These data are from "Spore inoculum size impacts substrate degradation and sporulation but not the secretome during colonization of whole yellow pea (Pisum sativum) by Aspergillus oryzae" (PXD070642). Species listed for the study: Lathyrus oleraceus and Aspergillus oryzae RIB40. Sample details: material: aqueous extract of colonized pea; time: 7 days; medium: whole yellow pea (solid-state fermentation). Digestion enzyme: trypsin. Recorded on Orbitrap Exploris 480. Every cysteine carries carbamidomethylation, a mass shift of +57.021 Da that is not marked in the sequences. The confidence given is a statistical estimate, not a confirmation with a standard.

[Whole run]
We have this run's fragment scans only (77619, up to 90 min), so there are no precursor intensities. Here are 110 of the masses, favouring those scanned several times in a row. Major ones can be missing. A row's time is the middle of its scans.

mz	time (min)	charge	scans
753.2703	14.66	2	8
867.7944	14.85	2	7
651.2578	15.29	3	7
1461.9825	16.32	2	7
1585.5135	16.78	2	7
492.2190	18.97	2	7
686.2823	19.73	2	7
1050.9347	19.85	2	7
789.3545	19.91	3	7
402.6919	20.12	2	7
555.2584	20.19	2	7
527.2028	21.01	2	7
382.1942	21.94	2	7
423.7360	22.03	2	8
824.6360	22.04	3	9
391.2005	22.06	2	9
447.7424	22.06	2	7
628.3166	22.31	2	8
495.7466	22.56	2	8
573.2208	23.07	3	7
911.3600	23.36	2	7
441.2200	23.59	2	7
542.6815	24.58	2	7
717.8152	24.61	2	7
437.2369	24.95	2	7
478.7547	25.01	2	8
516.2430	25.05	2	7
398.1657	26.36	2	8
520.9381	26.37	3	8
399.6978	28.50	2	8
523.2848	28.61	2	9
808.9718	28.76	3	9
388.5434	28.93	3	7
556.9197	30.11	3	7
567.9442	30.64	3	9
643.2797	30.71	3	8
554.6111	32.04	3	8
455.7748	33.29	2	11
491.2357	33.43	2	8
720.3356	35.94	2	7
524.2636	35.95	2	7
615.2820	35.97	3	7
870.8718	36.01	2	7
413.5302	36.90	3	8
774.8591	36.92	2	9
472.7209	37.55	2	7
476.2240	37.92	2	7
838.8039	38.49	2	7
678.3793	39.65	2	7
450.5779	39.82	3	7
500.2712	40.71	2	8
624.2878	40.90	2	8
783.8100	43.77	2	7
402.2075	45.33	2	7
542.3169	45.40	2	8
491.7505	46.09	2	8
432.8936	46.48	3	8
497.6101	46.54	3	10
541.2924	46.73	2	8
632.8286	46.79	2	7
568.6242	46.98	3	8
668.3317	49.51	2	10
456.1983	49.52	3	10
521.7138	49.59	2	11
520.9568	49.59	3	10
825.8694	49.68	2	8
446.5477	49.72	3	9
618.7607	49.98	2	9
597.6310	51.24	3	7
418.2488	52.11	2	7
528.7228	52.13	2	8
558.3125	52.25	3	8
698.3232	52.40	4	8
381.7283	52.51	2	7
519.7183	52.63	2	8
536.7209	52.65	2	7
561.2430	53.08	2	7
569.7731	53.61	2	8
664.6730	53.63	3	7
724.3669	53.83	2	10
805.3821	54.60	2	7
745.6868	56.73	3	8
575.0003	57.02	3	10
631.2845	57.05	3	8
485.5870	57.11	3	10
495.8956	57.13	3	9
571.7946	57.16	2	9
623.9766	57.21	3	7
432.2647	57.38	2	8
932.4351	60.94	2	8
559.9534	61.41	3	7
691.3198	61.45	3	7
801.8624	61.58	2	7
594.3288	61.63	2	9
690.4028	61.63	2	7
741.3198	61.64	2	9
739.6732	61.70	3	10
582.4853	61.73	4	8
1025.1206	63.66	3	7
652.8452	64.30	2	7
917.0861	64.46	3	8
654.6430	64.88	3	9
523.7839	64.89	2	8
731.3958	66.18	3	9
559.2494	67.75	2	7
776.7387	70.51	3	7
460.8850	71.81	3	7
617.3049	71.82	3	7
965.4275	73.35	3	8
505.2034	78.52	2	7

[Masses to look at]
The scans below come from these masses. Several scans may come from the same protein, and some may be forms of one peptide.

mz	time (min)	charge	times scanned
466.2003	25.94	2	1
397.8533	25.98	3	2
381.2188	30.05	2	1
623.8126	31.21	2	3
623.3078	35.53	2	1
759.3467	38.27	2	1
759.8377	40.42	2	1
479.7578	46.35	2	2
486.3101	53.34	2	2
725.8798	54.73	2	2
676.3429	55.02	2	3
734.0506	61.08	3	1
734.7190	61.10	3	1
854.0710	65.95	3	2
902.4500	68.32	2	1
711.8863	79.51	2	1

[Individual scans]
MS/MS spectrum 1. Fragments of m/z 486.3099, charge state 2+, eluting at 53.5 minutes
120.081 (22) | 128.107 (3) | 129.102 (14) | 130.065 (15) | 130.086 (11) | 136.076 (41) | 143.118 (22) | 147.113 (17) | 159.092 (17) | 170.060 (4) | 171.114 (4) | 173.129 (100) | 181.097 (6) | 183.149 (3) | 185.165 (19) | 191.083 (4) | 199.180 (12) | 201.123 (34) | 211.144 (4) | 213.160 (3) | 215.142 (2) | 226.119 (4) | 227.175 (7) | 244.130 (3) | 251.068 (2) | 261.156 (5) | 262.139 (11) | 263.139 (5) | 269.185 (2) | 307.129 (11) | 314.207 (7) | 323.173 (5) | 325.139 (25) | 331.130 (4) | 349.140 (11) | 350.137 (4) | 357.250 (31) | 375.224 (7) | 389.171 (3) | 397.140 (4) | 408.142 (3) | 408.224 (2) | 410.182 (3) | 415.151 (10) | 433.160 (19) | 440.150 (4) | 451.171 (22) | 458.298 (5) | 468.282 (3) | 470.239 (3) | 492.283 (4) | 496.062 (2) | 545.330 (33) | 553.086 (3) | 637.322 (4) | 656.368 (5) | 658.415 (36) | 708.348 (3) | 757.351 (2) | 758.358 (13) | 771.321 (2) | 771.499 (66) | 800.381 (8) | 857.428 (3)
Best match: SIILSTPLK
Estimated confidence: very high
Close rivals: none
From: DNA, SC012 (AO090012000350, Q2UD25)
Peak identities: 147.11: y1, 357.25: y3, 458.30: y4, 545.33: y5, 658.42: y6, 771.50: y7, 201.12: b2, 314.21: b3, 129.10: y1-H2O, 130.09: y1-NH3, 173.13: a2, 183.15: internal-PL-CO, 199.18: internal-II-CO, 211.14: internal-PL, 227.18: internal-II

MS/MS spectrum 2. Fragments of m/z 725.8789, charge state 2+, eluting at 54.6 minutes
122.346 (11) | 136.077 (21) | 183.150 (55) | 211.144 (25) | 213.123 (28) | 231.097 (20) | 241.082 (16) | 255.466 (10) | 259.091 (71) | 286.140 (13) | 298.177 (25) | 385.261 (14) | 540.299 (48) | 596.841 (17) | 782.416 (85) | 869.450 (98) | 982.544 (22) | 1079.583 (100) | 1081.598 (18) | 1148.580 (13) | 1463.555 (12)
Best match: EELPISPEGNPLR
Estimated confidence: very high
Close rivals: none
From: DNA, SC005 (AO090005001384, Q2UQ56)
Peak identities: 385.26: y3, 782.42: y7, 869.45: y8, 982.54: y9, 1079.58: y10, 540.30: y10 2+, 596.84: y11 2+, 259.09: b2, 241.08: b2-H2O, 231.10: a2, 183.15: internal-LP-CO, 211.14: internal-LP, 298.18: internal-PIS

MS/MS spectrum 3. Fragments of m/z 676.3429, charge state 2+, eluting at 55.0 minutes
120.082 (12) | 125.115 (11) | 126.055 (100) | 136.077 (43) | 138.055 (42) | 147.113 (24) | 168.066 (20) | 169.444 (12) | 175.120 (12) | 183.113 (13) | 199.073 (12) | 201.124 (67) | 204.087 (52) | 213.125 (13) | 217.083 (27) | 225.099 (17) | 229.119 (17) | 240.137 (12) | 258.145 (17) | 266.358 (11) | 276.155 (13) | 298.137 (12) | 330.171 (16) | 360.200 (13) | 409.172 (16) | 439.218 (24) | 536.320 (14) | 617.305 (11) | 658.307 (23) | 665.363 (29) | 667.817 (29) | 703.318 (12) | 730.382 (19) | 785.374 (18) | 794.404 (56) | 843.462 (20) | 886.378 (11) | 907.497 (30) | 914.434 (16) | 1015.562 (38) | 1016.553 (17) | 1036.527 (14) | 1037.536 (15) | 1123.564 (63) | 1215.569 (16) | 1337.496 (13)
Best match: EVSELEEVVYR
Estimated confidence: very high
Close rivals: none
From: DNA, SC012 (AO090012000350, Q2UD25)
Peak identities: 175.12: y1, 536.32: y4, 665.36: y5, 794.40: y6, 907.50: y7, 1036.53: y8, 1123.56: y9, 229.12: b2, 298.14: b3-H2O, 201.12: a2, 136.08: imm(Y), 1037.54: y8 isotope

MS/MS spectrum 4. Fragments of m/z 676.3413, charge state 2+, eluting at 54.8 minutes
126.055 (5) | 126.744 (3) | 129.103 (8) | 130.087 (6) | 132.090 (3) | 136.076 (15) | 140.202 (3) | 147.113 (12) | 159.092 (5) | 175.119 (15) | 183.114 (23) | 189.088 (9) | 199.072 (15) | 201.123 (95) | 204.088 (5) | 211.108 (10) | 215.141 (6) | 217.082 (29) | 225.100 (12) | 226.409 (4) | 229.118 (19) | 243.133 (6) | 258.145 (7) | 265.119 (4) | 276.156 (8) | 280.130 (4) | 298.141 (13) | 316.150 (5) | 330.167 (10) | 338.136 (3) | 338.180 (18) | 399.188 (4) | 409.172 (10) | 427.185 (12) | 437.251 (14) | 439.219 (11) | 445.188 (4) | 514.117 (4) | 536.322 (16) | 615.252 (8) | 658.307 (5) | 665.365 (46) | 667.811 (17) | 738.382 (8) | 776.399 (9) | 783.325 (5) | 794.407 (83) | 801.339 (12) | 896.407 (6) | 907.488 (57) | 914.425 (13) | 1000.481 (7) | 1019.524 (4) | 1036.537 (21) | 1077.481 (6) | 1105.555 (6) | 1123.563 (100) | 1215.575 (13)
Same precursor as scan 3 and at about the same time. The peaks in common include scan 3's b2, y1, y4, y5, y6, y7, y8 and y9.
Best match: EVSELEEVVYR
Estimated confidence: very high
Close rivals: none
From: DNA, SC012 (AO090012000350, Q2UD25)
Peak identities: 175.12: y1, 338.18: y2, 437.25: y3, 536.32: y4, 665.37: y5, 794.41: y6, 907.49: y7, 1036.54: y8, 1123.56: y9, 229.12: b2, 316.15: b3, 445.19: b4, 776.40: y6-H2O, 1105.56: y9-H2O, 211.11: b2-H2O, 298.14: b3-H2O, 427.19: b4-H2O, 201.12: a2, 189.09: internal-SE-CO, 199.07: internal-SE-H2O, 215.14: internal-EL-CO, 217.08: internal-SE, 243.13: internal-EL, 330.17: internal-SEL, 136.08: imm(Y)
Probably mixed in: HSQFDWIYEK/2 at m/z 676.82, with 147.11: y1, 225.10: b2, 276.16: y2, 439.22: y3, 615.25: b5, 738.38: y5, 1000.48: y7, 1077.48: b8, 1215.58: y9

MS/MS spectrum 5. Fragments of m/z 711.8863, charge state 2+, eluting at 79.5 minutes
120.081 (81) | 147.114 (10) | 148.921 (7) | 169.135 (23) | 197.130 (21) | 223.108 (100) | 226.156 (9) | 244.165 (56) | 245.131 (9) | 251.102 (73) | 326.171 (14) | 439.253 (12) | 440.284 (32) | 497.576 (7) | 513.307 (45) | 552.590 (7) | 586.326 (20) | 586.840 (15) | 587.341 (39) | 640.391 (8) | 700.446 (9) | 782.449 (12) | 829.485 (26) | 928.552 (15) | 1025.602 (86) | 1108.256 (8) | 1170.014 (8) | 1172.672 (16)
Best match: SYFPVELFPVPK
Estimated confidence: very high
Close rivals: none
From: DNA, SC005 (AO090005001384, Q2UQ56)
Peak identities: 147.11: y1, 244.17: y2, 440.28: y4, 700.45: y6, 829.49: y7, 928.55: y8, 1025.60: y9, 513.31: y9 2+, 1172.67: y10, 586.84: y10 2+, 251.10: b2, 226.16: y2-H2O, 223.11: a2, 169.14: internal-PV-CO, 197.13: internal-PV, 245.13: internal-FP, 326.17: internal-PVE, 439.25: internal-PVEL, 586.33: internal-PVELF, 120.08: imm(F)

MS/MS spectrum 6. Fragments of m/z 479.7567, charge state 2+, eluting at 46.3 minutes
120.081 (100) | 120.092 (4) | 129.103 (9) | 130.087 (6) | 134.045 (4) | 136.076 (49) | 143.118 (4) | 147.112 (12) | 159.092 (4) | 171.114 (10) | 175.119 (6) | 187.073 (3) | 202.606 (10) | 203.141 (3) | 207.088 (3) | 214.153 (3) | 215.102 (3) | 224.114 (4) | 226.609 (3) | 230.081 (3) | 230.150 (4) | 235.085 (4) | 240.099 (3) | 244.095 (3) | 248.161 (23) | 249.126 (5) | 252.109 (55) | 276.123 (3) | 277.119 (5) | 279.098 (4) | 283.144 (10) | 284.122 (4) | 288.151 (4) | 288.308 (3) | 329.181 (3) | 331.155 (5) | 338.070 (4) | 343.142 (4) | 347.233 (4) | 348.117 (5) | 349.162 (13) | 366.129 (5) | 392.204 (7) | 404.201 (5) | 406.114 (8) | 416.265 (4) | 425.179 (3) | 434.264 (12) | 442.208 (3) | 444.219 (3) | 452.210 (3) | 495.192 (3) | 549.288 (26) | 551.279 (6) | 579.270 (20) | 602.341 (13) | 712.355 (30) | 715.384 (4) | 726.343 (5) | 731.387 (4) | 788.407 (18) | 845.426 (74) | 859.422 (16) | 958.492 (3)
Best match: IGGEWQLR
Estimated confidence: very high
Close rivals: none
From: DNA, SC012 (AO090012000350, Q2UD25)
Peak identities: 175.12: y1, 416.27: y3, 602.34: y4, 731.39: y5, 788.41: y6, 845.43: y7, 171.11: b2, 143.12: a2, 244.10: internal-GGE, 159.09: imm(W)
Probably mixed in: HNPMVFYDSVTK/3 at m/z 479.90, with 147.11: y1, 248.16: y2, 252.11: b2, 349.16: b3, 434.26: y4, 549.29: y5, 579.27: b5, 712.36: y6, 726.34: b6, 859.42: y7, 958.49: y8

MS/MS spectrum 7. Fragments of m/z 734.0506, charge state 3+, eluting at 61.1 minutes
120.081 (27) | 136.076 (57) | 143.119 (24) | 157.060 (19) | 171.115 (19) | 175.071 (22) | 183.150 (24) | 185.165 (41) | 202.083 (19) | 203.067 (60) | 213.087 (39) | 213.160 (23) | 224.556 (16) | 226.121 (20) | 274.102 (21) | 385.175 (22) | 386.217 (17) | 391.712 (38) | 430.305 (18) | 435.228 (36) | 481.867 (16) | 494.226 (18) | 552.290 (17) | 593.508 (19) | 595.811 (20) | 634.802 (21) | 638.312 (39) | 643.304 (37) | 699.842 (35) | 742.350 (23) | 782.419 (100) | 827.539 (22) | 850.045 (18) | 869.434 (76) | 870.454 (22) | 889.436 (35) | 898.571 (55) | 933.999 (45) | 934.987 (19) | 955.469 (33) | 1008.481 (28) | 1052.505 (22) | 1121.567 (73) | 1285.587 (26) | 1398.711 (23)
Best match: GIYPYREELPISPEGNPLR
Estimated confidence: high
Close rivals: none
From: DNA, SC005 (AO090005001384, Q2UQ56)
Peak identities: 782.42: y7, 391.71: y7 2+, 435.23: y8 2+, 934.00: y16 2+, 171.12: b2, 1008.48: b8, 1121.57: b9, 143.12: a2, 136.08: imm(Y)

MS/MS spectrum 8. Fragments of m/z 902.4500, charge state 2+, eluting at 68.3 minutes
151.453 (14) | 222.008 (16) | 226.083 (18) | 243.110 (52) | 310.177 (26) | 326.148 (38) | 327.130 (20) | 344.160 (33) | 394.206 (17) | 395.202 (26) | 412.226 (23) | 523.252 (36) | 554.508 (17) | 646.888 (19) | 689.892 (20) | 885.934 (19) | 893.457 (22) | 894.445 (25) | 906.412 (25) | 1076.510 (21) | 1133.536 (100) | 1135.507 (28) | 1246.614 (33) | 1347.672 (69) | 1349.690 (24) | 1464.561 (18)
Best match: QNTITIGGLYNGFDYK
Estimated confidence: very high
Close rivals: none
From: DNA, SC012 (AO090012000350, Q2UD25)
Peak identities: 310.18: y2, 906.41: y7, 1076.51: y9, 1133.54: y10, 1246.61: y11, 1347.67: y12, 243.11: b2, 344.16: b3, 226.08: b2-NH3, 326.15: b3-H2O, 327.13: b3-NH3, 893.46: parent-H2O 2+

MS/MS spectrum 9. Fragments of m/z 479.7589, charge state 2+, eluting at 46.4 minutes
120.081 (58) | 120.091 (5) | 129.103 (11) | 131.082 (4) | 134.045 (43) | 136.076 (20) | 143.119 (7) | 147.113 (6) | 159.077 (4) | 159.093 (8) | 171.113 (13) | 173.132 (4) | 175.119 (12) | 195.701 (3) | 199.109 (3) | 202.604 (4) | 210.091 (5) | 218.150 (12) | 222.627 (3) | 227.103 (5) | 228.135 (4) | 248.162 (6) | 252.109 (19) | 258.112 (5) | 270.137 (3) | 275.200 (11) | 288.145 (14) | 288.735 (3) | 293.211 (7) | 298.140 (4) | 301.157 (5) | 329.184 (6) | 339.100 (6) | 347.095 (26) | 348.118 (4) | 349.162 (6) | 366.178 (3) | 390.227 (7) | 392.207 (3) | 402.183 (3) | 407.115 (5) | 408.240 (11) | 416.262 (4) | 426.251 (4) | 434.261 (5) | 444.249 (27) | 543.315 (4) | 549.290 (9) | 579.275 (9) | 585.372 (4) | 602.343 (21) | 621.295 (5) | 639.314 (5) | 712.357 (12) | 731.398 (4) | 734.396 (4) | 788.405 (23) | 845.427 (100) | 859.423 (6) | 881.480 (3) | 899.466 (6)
The same precursor as scan 6 and at about the same time. Recurring here: scan 6's b2, y1, y3, y4, y6 and y7.
Best match: IGGEWQLR
Estimated confidence: very high
Close rivals: none
From: DNA, SC012 (AO090012000350, Q2UD25)
Peak identities: 175.12: y1, 416.26: y3, 602.34: y4, 788.41: y6, 845.43: y7, 171.11: b2, 228.14: b3, 143.12: a2, 159.09: imm(W)
Probably mixed in: HNPMVFYDSVTK/3 at m/z 479.90, with 147.11: y1, 248.16: y2, 252.11: b2, 349.16: b3, 434.26: y4, 549.29: y5, 579.28: b5, 712.36: y6, 859.42: y7

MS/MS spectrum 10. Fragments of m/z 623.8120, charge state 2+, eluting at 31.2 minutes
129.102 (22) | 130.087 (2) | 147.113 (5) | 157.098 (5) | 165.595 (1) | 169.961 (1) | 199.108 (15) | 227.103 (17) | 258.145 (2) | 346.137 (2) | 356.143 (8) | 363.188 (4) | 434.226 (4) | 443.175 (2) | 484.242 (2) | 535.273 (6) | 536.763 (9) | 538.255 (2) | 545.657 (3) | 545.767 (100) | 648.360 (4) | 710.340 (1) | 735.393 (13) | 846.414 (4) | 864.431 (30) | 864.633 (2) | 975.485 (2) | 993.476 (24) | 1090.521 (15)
Best match: GVPEESLTASEK
Estimated confidence: very high
Close rivals: none
From: DNA, SC005 (AO090005001384, Q2UQ56)
Peak identities: 147.11: y1, 363.19: y3, 434.23: y4, 535.27: y5, 648.36: y6, 735.39: y7, 864.43: y8, 993.48: y9, 1090.52: y10, 545.77: y10 2+, 157.10: b2, 130.09: y1-NH3, 258.15: y2-H2O, 846.41: y8-H2O, 536.76: y10-H2O 2+, 129.10: a2, 199.11: internal-PE-CO, 227.10: internal-PE, 356.14: internal-PEE

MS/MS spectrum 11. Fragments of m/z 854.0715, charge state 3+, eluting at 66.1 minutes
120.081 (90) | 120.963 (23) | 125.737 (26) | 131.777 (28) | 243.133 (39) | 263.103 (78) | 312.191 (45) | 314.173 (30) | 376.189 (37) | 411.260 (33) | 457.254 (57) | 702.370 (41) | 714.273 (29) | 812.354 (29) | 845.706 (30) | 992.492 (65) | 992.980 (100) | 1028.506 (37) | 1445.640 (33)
Best match: FDLEAPTIVQTDNSYYALM(ox)SHK via the M+1 peak
Estimated confidence: moderate
Close rivals: FDLEAPTIVQ(deam)TDNSYYALM(ox)SHK (very low)
The extra dalton could be deamidation or an isotope peak.
From: DNA, SC012 (AO090012000350, Q2UD25)
Peak identities (first sequence): 702.37: y6, 1028.51: y8, 1445.64: y12, 992.49: y17 2+, 263.10: b2, 376.19: b3, 314.17: internal-LEA, 120.08: imm(F)

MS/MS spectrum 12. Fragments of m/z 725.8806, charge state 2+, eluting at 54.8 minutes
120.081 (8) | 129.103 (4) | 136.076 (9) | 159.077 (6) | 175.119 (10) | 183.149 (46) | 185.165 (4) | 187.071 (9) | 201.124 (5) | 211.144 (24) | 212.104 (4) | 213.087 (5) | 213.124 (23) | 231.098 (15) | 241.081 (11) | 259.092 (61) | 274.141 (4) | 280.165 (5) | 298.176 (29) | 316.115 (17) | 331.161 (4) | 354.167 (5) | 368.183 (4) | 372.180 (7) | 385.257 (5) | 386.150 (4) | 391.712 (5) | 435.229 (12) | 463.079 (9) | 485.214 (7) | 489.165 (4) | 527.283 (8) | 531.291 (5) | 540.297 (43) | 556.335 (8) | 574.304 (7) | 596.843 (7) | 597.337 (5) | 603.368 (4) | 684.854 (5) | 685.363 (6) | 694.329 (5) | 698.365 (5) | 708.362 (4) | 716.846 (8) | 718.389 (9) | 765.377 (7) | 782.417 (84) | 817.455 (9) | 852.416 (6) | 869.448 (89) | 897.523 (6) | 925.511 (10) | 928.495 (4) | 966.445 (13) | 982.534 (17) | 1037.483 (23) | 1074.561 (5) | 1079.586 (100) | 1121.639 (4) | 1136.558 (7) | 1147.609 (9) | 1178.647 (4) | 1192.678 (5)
Same precursor as scan 2 and at about the same time. Shared peaks include that scan's b2, y3, y7, y8, y9, y10, y10 2+ and y11 2+.
Best match: EELPISPEGNPLR
Estimated confidence: very high
Close rivals: none
From: DNA, SC005 (AO090005001384, Q2UQ56)
Peak identities: 175.12: y1, 385.26: y3, 685.36: y6, 782.42: y7, 391.71: y7 2+, 869.45: y8, 435.23: y8 2+, 982.53: y9, 1079.59: y10, 540.30: y10 2+, 1192.68: y11, 596.84: y11 2+, 259.09: b2, 372.18: b3, 852.42: y8-NH3, 531.29: y10-H2O 2+, 241.08: b2-H2O, 354.17: b3-H2O, 231.10: a2, 159.08: internal-EG-CO, 183.15: internal-LP-CO, 187.07: internal-EG, 201.12: internal-IS, 211.14: internal-LP, 212.10: internal-NP, 280.17: internal-PIS-H2O, 298.18: internal-PIS

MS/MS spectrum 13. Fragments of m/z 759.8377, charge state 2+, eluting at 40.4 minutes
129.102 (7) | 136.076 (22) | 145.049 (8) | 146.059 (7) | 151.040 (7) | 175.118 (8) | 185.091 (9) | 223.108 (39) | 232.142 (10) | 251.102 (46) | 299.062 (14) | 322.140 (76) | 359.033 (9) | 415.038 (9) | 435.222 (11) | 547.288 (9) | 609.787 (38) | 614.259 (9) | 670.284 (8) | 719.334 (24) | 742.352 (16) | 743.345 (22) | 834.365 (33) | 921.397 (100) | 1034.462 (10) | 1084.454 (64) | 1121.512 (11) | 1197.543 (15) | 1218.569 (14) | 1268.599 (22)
Best match: SYALYSN(deam)GDSVEGR
Estimated confidence: very high
Close rivals: none
From: DNA, SC012 (AO090012000350, Q2UD25)
Peak identities: 175.12: y1, 232.14: y2, 547.29: y5, 719.33: y7, 834.37: y8, 921.40: y9, 1084.45: y10, 1197.54: y11, 1268.60: y12, 251.10: b2, 322.14: b3, 435.22: b4, 223.11: a2, 136.08: imm(Y)

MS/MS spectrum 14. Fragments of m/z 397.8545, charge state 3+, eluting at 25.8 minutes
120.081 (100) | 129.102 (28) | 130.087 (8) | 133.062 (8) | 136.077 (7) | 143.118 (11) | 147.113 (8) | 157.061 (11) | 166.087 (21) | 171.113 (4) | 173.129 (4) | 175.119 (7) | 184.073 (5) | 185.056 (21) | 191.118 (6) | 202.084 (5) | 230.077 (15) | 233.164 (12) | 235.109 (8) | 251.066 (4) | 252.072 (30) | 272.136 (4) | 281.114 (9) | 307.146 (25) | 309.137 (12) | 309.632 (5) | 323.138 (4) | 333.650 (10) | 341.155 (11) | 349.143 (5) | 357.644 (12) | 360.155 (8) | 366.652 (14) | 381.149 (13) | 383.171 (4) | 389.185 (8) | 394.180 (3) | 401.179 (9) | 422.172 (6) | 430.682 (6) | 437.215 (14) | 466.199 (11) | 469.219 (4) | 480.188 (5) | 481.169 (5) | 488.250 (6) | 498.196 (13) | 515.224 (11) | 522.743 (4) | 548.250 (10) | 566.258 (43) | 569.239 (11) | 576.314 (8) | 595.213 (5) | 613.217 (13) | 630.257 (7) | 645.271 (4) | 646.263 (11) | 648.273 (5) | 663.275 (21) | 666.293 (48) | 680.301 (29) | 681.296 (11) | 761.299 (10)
Best match: FLAVDHDSCK
Estimated confidence: very high
Close rivals: none
From: DNA, SC005 (AO090005001384, Q2UQ56)
Peak identities: 147.11: y1, 307.15: y2, 394.18: y3, 646.26: y5, 761.30: y6, 381.15: y6 2+, 430.68: y7 2+, 466.20: y8 2+, 522.74: y9 2+, 129.10: y1-H2O, 130.09: y1-NH3, 422.17: y7-NH3 2+, 233.16: a2, 120.08: imm(F)

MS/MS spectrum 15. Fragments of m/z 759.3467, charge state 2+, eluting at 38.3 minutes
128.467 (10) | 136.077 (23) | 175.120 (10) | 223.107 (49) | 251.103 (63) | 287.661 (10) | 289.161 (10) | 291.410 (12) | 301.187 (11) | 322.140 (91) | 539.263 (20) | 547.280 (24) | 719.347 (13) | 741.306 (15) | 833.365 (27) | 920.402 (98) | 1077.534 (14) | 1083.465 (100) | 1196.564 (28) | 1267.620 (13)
Relative to scan 13, the neutral mass is about 0.98 Da lighter. Shared peaks include that scan's b2, b3, y1 and y5. Moved by the same mass: scan 13's y8 to 833.37, y9 to 920.40, y10 to 1083.47, y11 to 1196.56.
Best match: SYALYSNGDSVEGR
Estimated confidence: very high
Close rivals: none
From: DNA, SC012 (AO090012000350, Q2UD25)
Peak identities: 175.12: y1, 547.28: y5, 833.37: y8, 920.40: y9, 1083.47: y10, 1196.56: y11, 251.10: b2, 322.14: b3, 223.11: a2, 136.08: imm(Y)

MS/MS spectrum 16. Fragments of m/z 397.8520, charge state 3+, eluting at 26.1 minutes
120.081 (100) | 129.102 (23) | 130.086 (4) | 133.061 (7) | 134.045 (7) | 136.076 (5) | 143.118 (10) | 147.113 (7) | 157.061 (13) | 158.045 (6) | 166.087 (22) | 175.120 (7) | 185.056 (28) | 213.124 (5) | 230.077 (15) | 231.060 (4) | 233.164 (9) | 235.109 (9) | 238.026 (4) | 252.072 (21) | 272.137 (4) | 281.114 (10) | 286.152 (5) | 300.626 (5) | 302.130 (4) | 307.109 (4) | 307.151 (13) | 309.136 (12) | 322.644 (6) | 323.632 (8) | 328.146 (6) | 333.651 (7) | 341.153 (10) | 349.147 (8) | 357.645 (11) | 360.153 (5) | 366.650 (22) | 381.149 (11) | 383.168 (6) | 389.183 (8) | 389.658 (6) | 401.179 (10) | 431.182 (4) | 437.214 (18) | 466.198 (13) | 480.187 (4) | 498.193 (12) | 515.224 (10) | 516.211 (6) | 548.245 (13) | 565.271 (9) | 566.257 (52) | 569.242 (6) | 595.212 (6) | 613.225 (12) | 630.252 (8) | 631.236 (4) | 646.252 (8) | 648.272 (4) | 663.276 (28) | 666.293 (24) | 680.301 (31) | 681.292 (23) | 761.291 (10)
Same precursor as scan 14 and at about the same time. The peaks in common include that scan's y1, y5, y6, y6 2+ and y8 2+.
Best match: FLAVDHDSCK
Estimated confidence: high
Close rivals: none
From: DNA, SC005 (AO090005001384, Q2UQ56)
Peak identities: 147.11: y1, 646.25: y5, 323.63: y5 2+, 761.29: y6, 381.15: y6 2+, 466.20: y8 2+, 129.10: y1-H2O, 130.09: y1-NH3, 233.16: a2, 120.08: imm(F)

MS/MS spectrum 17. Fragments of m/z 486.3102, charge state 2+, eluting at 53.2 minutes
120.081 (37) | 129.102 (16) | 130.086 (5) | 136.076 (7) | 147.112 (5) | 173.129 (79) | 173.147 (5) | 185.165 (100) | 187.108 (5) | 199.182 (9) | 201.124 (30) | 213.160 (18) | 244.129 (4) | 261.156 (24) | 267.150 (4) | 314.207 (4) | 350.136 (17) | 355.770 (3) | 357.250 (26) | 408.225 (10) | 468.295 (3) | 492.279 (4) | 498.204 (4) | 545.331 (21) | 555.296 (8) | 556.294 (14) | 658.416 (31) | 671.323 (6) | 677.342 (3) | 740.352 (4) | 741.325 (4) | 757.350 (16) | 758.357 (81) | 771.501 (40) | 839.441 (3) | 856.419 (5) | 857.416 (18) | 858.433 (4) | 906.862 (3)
The same precursor as scan 1 and at about the same time. The peaks in common include scan 1's b2, b3, y1, y3, y5, y6 and y7.
Best match: SIILSTPLK
Estimated confidence: very high
Close rivals: none
From: DNA, SC012 (AO090012000350, Q2UD25)
Peak identities: 147.11: y1, 357.25: y3, 545.33: y5, 658.42: y6, 771.50: y7, 201.12: b2, 314.21: b3, 129.10: y1-H2O, 130.09: y1-NH3, 173.13: a2

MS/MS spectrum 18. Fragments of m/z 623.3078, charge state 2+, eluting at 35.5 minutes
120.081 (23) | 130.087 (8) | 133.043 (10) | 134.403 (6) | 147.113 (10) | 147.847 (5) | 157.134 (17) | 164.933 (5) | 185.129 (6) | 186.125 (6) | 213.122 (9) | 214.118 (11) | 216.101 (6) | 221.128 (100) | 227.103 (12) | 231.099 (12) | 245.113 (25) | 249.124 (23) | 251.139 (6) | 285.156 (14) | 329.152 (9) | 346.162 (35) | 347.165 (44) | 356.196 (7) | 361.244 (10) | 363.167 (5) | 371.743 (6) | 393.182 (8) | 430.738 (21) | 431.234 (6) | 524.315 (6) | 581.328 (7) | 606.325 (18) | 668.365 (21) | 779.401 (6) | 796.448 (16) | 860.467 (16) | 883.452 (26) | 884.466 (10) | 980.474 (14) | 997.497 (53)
Best match: TFNSQSGYTLK
Estimated confidence: very high
Close rivals: none
From: DNA, SC012 (AO090012000350, Q2UD25)
Peak identities: 147.11: y1, 361.24: y3, 524.32: y4, 581.33: y5, 668.37: y6, 883.45: y8, 997.50: y9, 249.12: b2, 363.17: b3, 130.09: y1-NH3, 779.40: y7-NH3, 980.47: y9-NH3, 221.13: a2, 120.08: imm(F)

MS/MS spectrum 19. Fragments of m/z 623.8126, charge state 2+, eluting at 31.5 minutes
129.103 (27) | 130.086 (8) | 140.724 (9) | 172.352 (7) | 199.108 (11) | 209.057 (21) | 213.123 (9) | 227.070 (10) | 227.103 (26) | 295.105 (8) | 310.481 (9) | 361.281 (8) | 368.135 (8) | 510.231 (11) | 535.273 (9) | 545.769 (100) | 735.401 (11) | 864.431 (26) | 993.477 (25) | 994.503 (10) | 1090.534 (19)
Same precursor as scan 10 and at about the same time. The peaks in common include scan 10's y5, y7, y8, y9, y10 and y10 2+.
Best match: GVPEESLTASEK
Estimated confidence: high
Close rivals: none
From: DNA, SC005 (AO090005001384, Q2UQ56)
Peak identities: 535.27: y5, 735.40: y7, 864.43: y8, 993.48: y9, 1090.53: y10, 545.77: y10 2+, 130.09: y1-NH3, 129.10: a2, 199.11: internal-PE-CO, 227.10: internal-PE

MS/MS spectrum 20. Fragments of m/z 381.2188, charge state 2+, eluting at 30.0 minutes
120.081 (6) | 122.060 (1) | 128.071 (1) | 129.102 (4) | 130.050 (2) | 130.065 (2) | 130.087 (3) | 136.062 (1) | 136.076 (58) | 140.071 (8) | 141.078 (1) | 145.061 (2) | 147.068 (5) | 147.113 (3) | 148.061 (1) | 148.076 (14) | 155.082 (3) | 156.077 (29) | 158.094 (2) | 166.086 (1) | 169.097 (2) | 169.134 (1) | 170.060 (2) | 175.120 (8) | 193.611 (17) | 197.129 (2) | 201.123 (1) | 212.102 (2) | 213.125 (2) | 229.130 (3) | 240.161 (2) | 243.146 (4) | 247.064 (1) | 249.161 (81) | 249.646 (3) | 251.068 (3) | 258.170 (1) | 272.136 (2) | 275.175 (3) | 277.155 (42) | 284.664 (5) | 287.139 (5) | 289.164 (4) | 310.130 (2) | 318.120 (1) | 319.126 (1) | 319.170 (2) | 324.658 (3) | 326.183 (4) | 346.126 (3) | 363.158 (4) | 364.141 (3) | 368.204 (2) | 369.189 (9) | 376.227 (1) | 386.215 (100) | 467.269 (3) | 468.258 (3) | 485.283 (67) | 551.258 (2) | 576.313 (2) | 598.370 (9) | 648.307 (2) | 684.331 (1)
Best match: YIVPGGR
Estimated confidence: very high
Close rivals: none
From: DNA, SC012 (AO090012000350, Q2UD25)
Peak identities: 175.12: y1, 289.16: y3, 386.22: y4, 193.61: y4 2+, 485.28: y5, 243.15: y5 2+, 598.37: y6, 277.16: b2, 376.23: b3, 158.09: y1-NH3, 272.14: y3-NH3, 368.20: y4-H2O, 369.19: y4-NH3, 468.26: y5-NH3, 249.16: a2, 155.08: internal-PG, 169.13: internal-VP-CO, 197.13: internal-VP, 212.10: internal-PGG, 136.08: imm(Y)

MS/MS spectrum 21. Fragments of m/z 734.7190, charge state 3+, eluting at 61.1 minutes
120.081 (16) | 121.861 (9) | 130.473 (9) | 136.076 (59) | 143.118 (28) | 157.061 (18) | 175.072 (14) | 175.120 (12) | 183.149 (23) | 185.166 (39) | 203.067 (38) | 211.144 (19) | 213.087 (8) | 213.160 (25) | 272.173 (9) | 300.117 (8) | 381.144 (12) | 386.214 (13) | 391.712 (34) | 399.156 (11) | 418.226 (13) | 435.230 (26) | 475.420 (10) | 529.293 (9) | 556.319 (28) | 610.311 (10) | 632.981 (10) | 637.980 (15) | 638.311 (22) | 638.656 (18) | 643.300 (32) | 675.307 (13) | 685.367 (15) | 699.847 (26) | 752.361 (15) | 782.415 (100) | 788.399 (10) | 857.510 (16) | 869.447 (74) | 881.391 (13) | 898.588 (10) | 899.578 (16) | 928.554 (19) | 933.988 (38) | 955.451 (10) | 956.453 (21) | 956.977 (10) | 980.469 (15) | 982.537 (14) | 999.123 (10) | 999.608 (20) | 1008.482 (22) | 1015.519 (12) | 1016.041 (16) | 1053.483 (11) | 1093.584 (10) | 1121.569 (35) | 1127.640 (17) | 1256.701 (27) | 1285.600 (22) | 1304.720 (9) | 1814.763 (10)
Best match: GIYPYREELPISPEGNPLR via the M+2 peak
Estimated confidence: very high
Close rivals: none
From: DNA, SC005 (AO090005001384, Q2UQ56)
Peak identities: 175.12: y1, 556.32: y5, 685.37: y6, 782.42: y7, 391.71: y7 2+, 869.45: y8, 435.23: y8 2+, 982.54: y9, 933.99: y16 2+, 1015.52: y17 2+, 1008.48: b8, 1121.57: b9, 956.98: b17 2+, 143.12: a2, 183.15: internal-LP-CO, 211.14: internal-LP, 675.31: internal-PYREE, 788.40: internal-PYREEL, 136.08: imm(Y)

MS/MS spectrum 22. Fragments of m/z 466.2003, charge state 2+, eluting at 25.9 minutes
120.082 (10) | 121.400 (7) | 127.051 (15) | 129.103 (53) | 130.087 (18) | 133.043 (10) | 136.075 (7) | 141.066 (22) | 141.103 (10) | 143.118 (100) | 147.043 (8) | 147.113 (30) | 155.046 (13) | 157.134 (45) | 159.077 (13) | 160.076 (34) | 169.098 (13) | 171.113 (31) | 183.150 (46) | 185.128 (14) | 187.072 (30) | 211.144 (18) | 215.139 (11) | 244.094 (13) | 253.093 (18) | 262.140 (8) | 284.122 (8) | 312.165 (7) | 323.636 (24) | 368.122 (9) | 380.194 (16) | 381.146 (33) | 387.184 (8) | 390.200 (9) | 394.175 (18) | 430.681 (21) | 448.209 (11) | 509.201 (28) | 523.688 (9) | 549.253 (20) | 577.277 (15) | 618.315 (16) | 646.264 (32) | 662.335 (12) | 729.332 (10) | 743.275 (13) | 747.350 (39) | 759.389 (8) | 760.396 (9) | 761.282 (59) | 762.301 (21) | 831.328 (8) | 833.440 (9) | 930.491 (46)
Against scan 16, the neutral mass is about 260.15 Da lighter. The peaks in common include scan 16's y1, y5, y5 2+, y6 and y6 2+.
Best match: AVDHDSCK
Estimated confidence: very high
Close rivals: none
From: DNA, SC005 (AO090005001384, Q2UQ56)
Peak identities: 147.11: y1, 394.18: y3, 509.20: y4, 646.26: y5, 323.64: y5 2+, 761.28: y6, 381.15: y6 2+, 430.68: y7 2+, 171.11: b2, 129.10: y1-H2O, 130.09: y1-NH3, 743.28: y6-H2O, 143.12: a2, 368.12: internal-DHD, 133.04: imm(C(cam))

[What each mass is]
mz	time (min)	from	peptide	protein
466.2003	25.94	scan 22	AVDHDSCK	DNA, SC005 (Q2UQ56)
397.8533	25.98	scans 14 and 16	FLAVDHDSCK	DNA, SC005 (Q2UQ56)
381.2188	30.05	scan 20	YIVPGGR	DNA, SC012 (Q2UD25)
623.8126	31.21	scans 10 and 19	GVPEESLTASEK	DNA, SC005 (Q2UQ56)
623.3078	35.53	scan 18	TFNSQSGYTLK	DNA, SC012 (Q2UD25)
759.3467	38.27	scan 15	SYALYSNGDSVEGR	DNA, SC012 (Q2UD25)
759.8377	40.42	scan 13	SYALYSN(deam)GDSVEGR	DNA, SC012 (Q2UD25)
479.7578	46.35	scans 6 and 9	IGGEWQLR	DNA, SC012 (Q2UD25)
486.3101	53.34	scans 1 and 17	SIILSTPLK	DNA, SC012 (Q2UD25)
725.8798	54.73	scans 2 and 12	EELPISPEGNPLR	DNA, SC005 (Q2UQ56)
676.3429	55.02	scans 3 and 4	EVSELEEVVYR	DNA, SC012 (Q2UD25)
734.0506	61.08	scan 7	GIYPYREELPISPEGNPLR	DNA, SC005 (Q2UQ56)
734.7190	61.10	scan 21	GIYPYREELPISPEGNPLR via the M+2 peak	DNA, SC005 (Q2UQ56)
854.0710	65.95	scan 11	FDLEAPTIVQTDNSYYALM(ox)SHK via the M+1 peak (uncertain)	DNA, SC012 (Q2UD25)
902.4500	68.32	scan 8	QNTITIGGLYNGFDYK	DNA, SC012 (Q2UD25)
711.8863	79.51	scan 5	SYFPVELFPVPK	DNA, SC005 (Q2UQ56)

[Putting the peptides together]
- Scans 1, 3, 4, 6, 8, 9, 11, 13, 15, 17, 18 and 20: 8 peptides of DNA, SC012 (AO090012000350, Q2UD25). These scans cover residues 20-26, 170-183, 193-203, 207-228, 261-271, 408-415, 440-448 and 456-471 of its 485 residues.
- Scans 2, 5, 7, 10, 12, 14, 16, 19, 21 and 22: 6 peptides of DNA, SC005 (AO090005001384, Q2UQ56). These scans cover residues 200-209, 221-232, 307-325 and 334-345 of its 390 residues.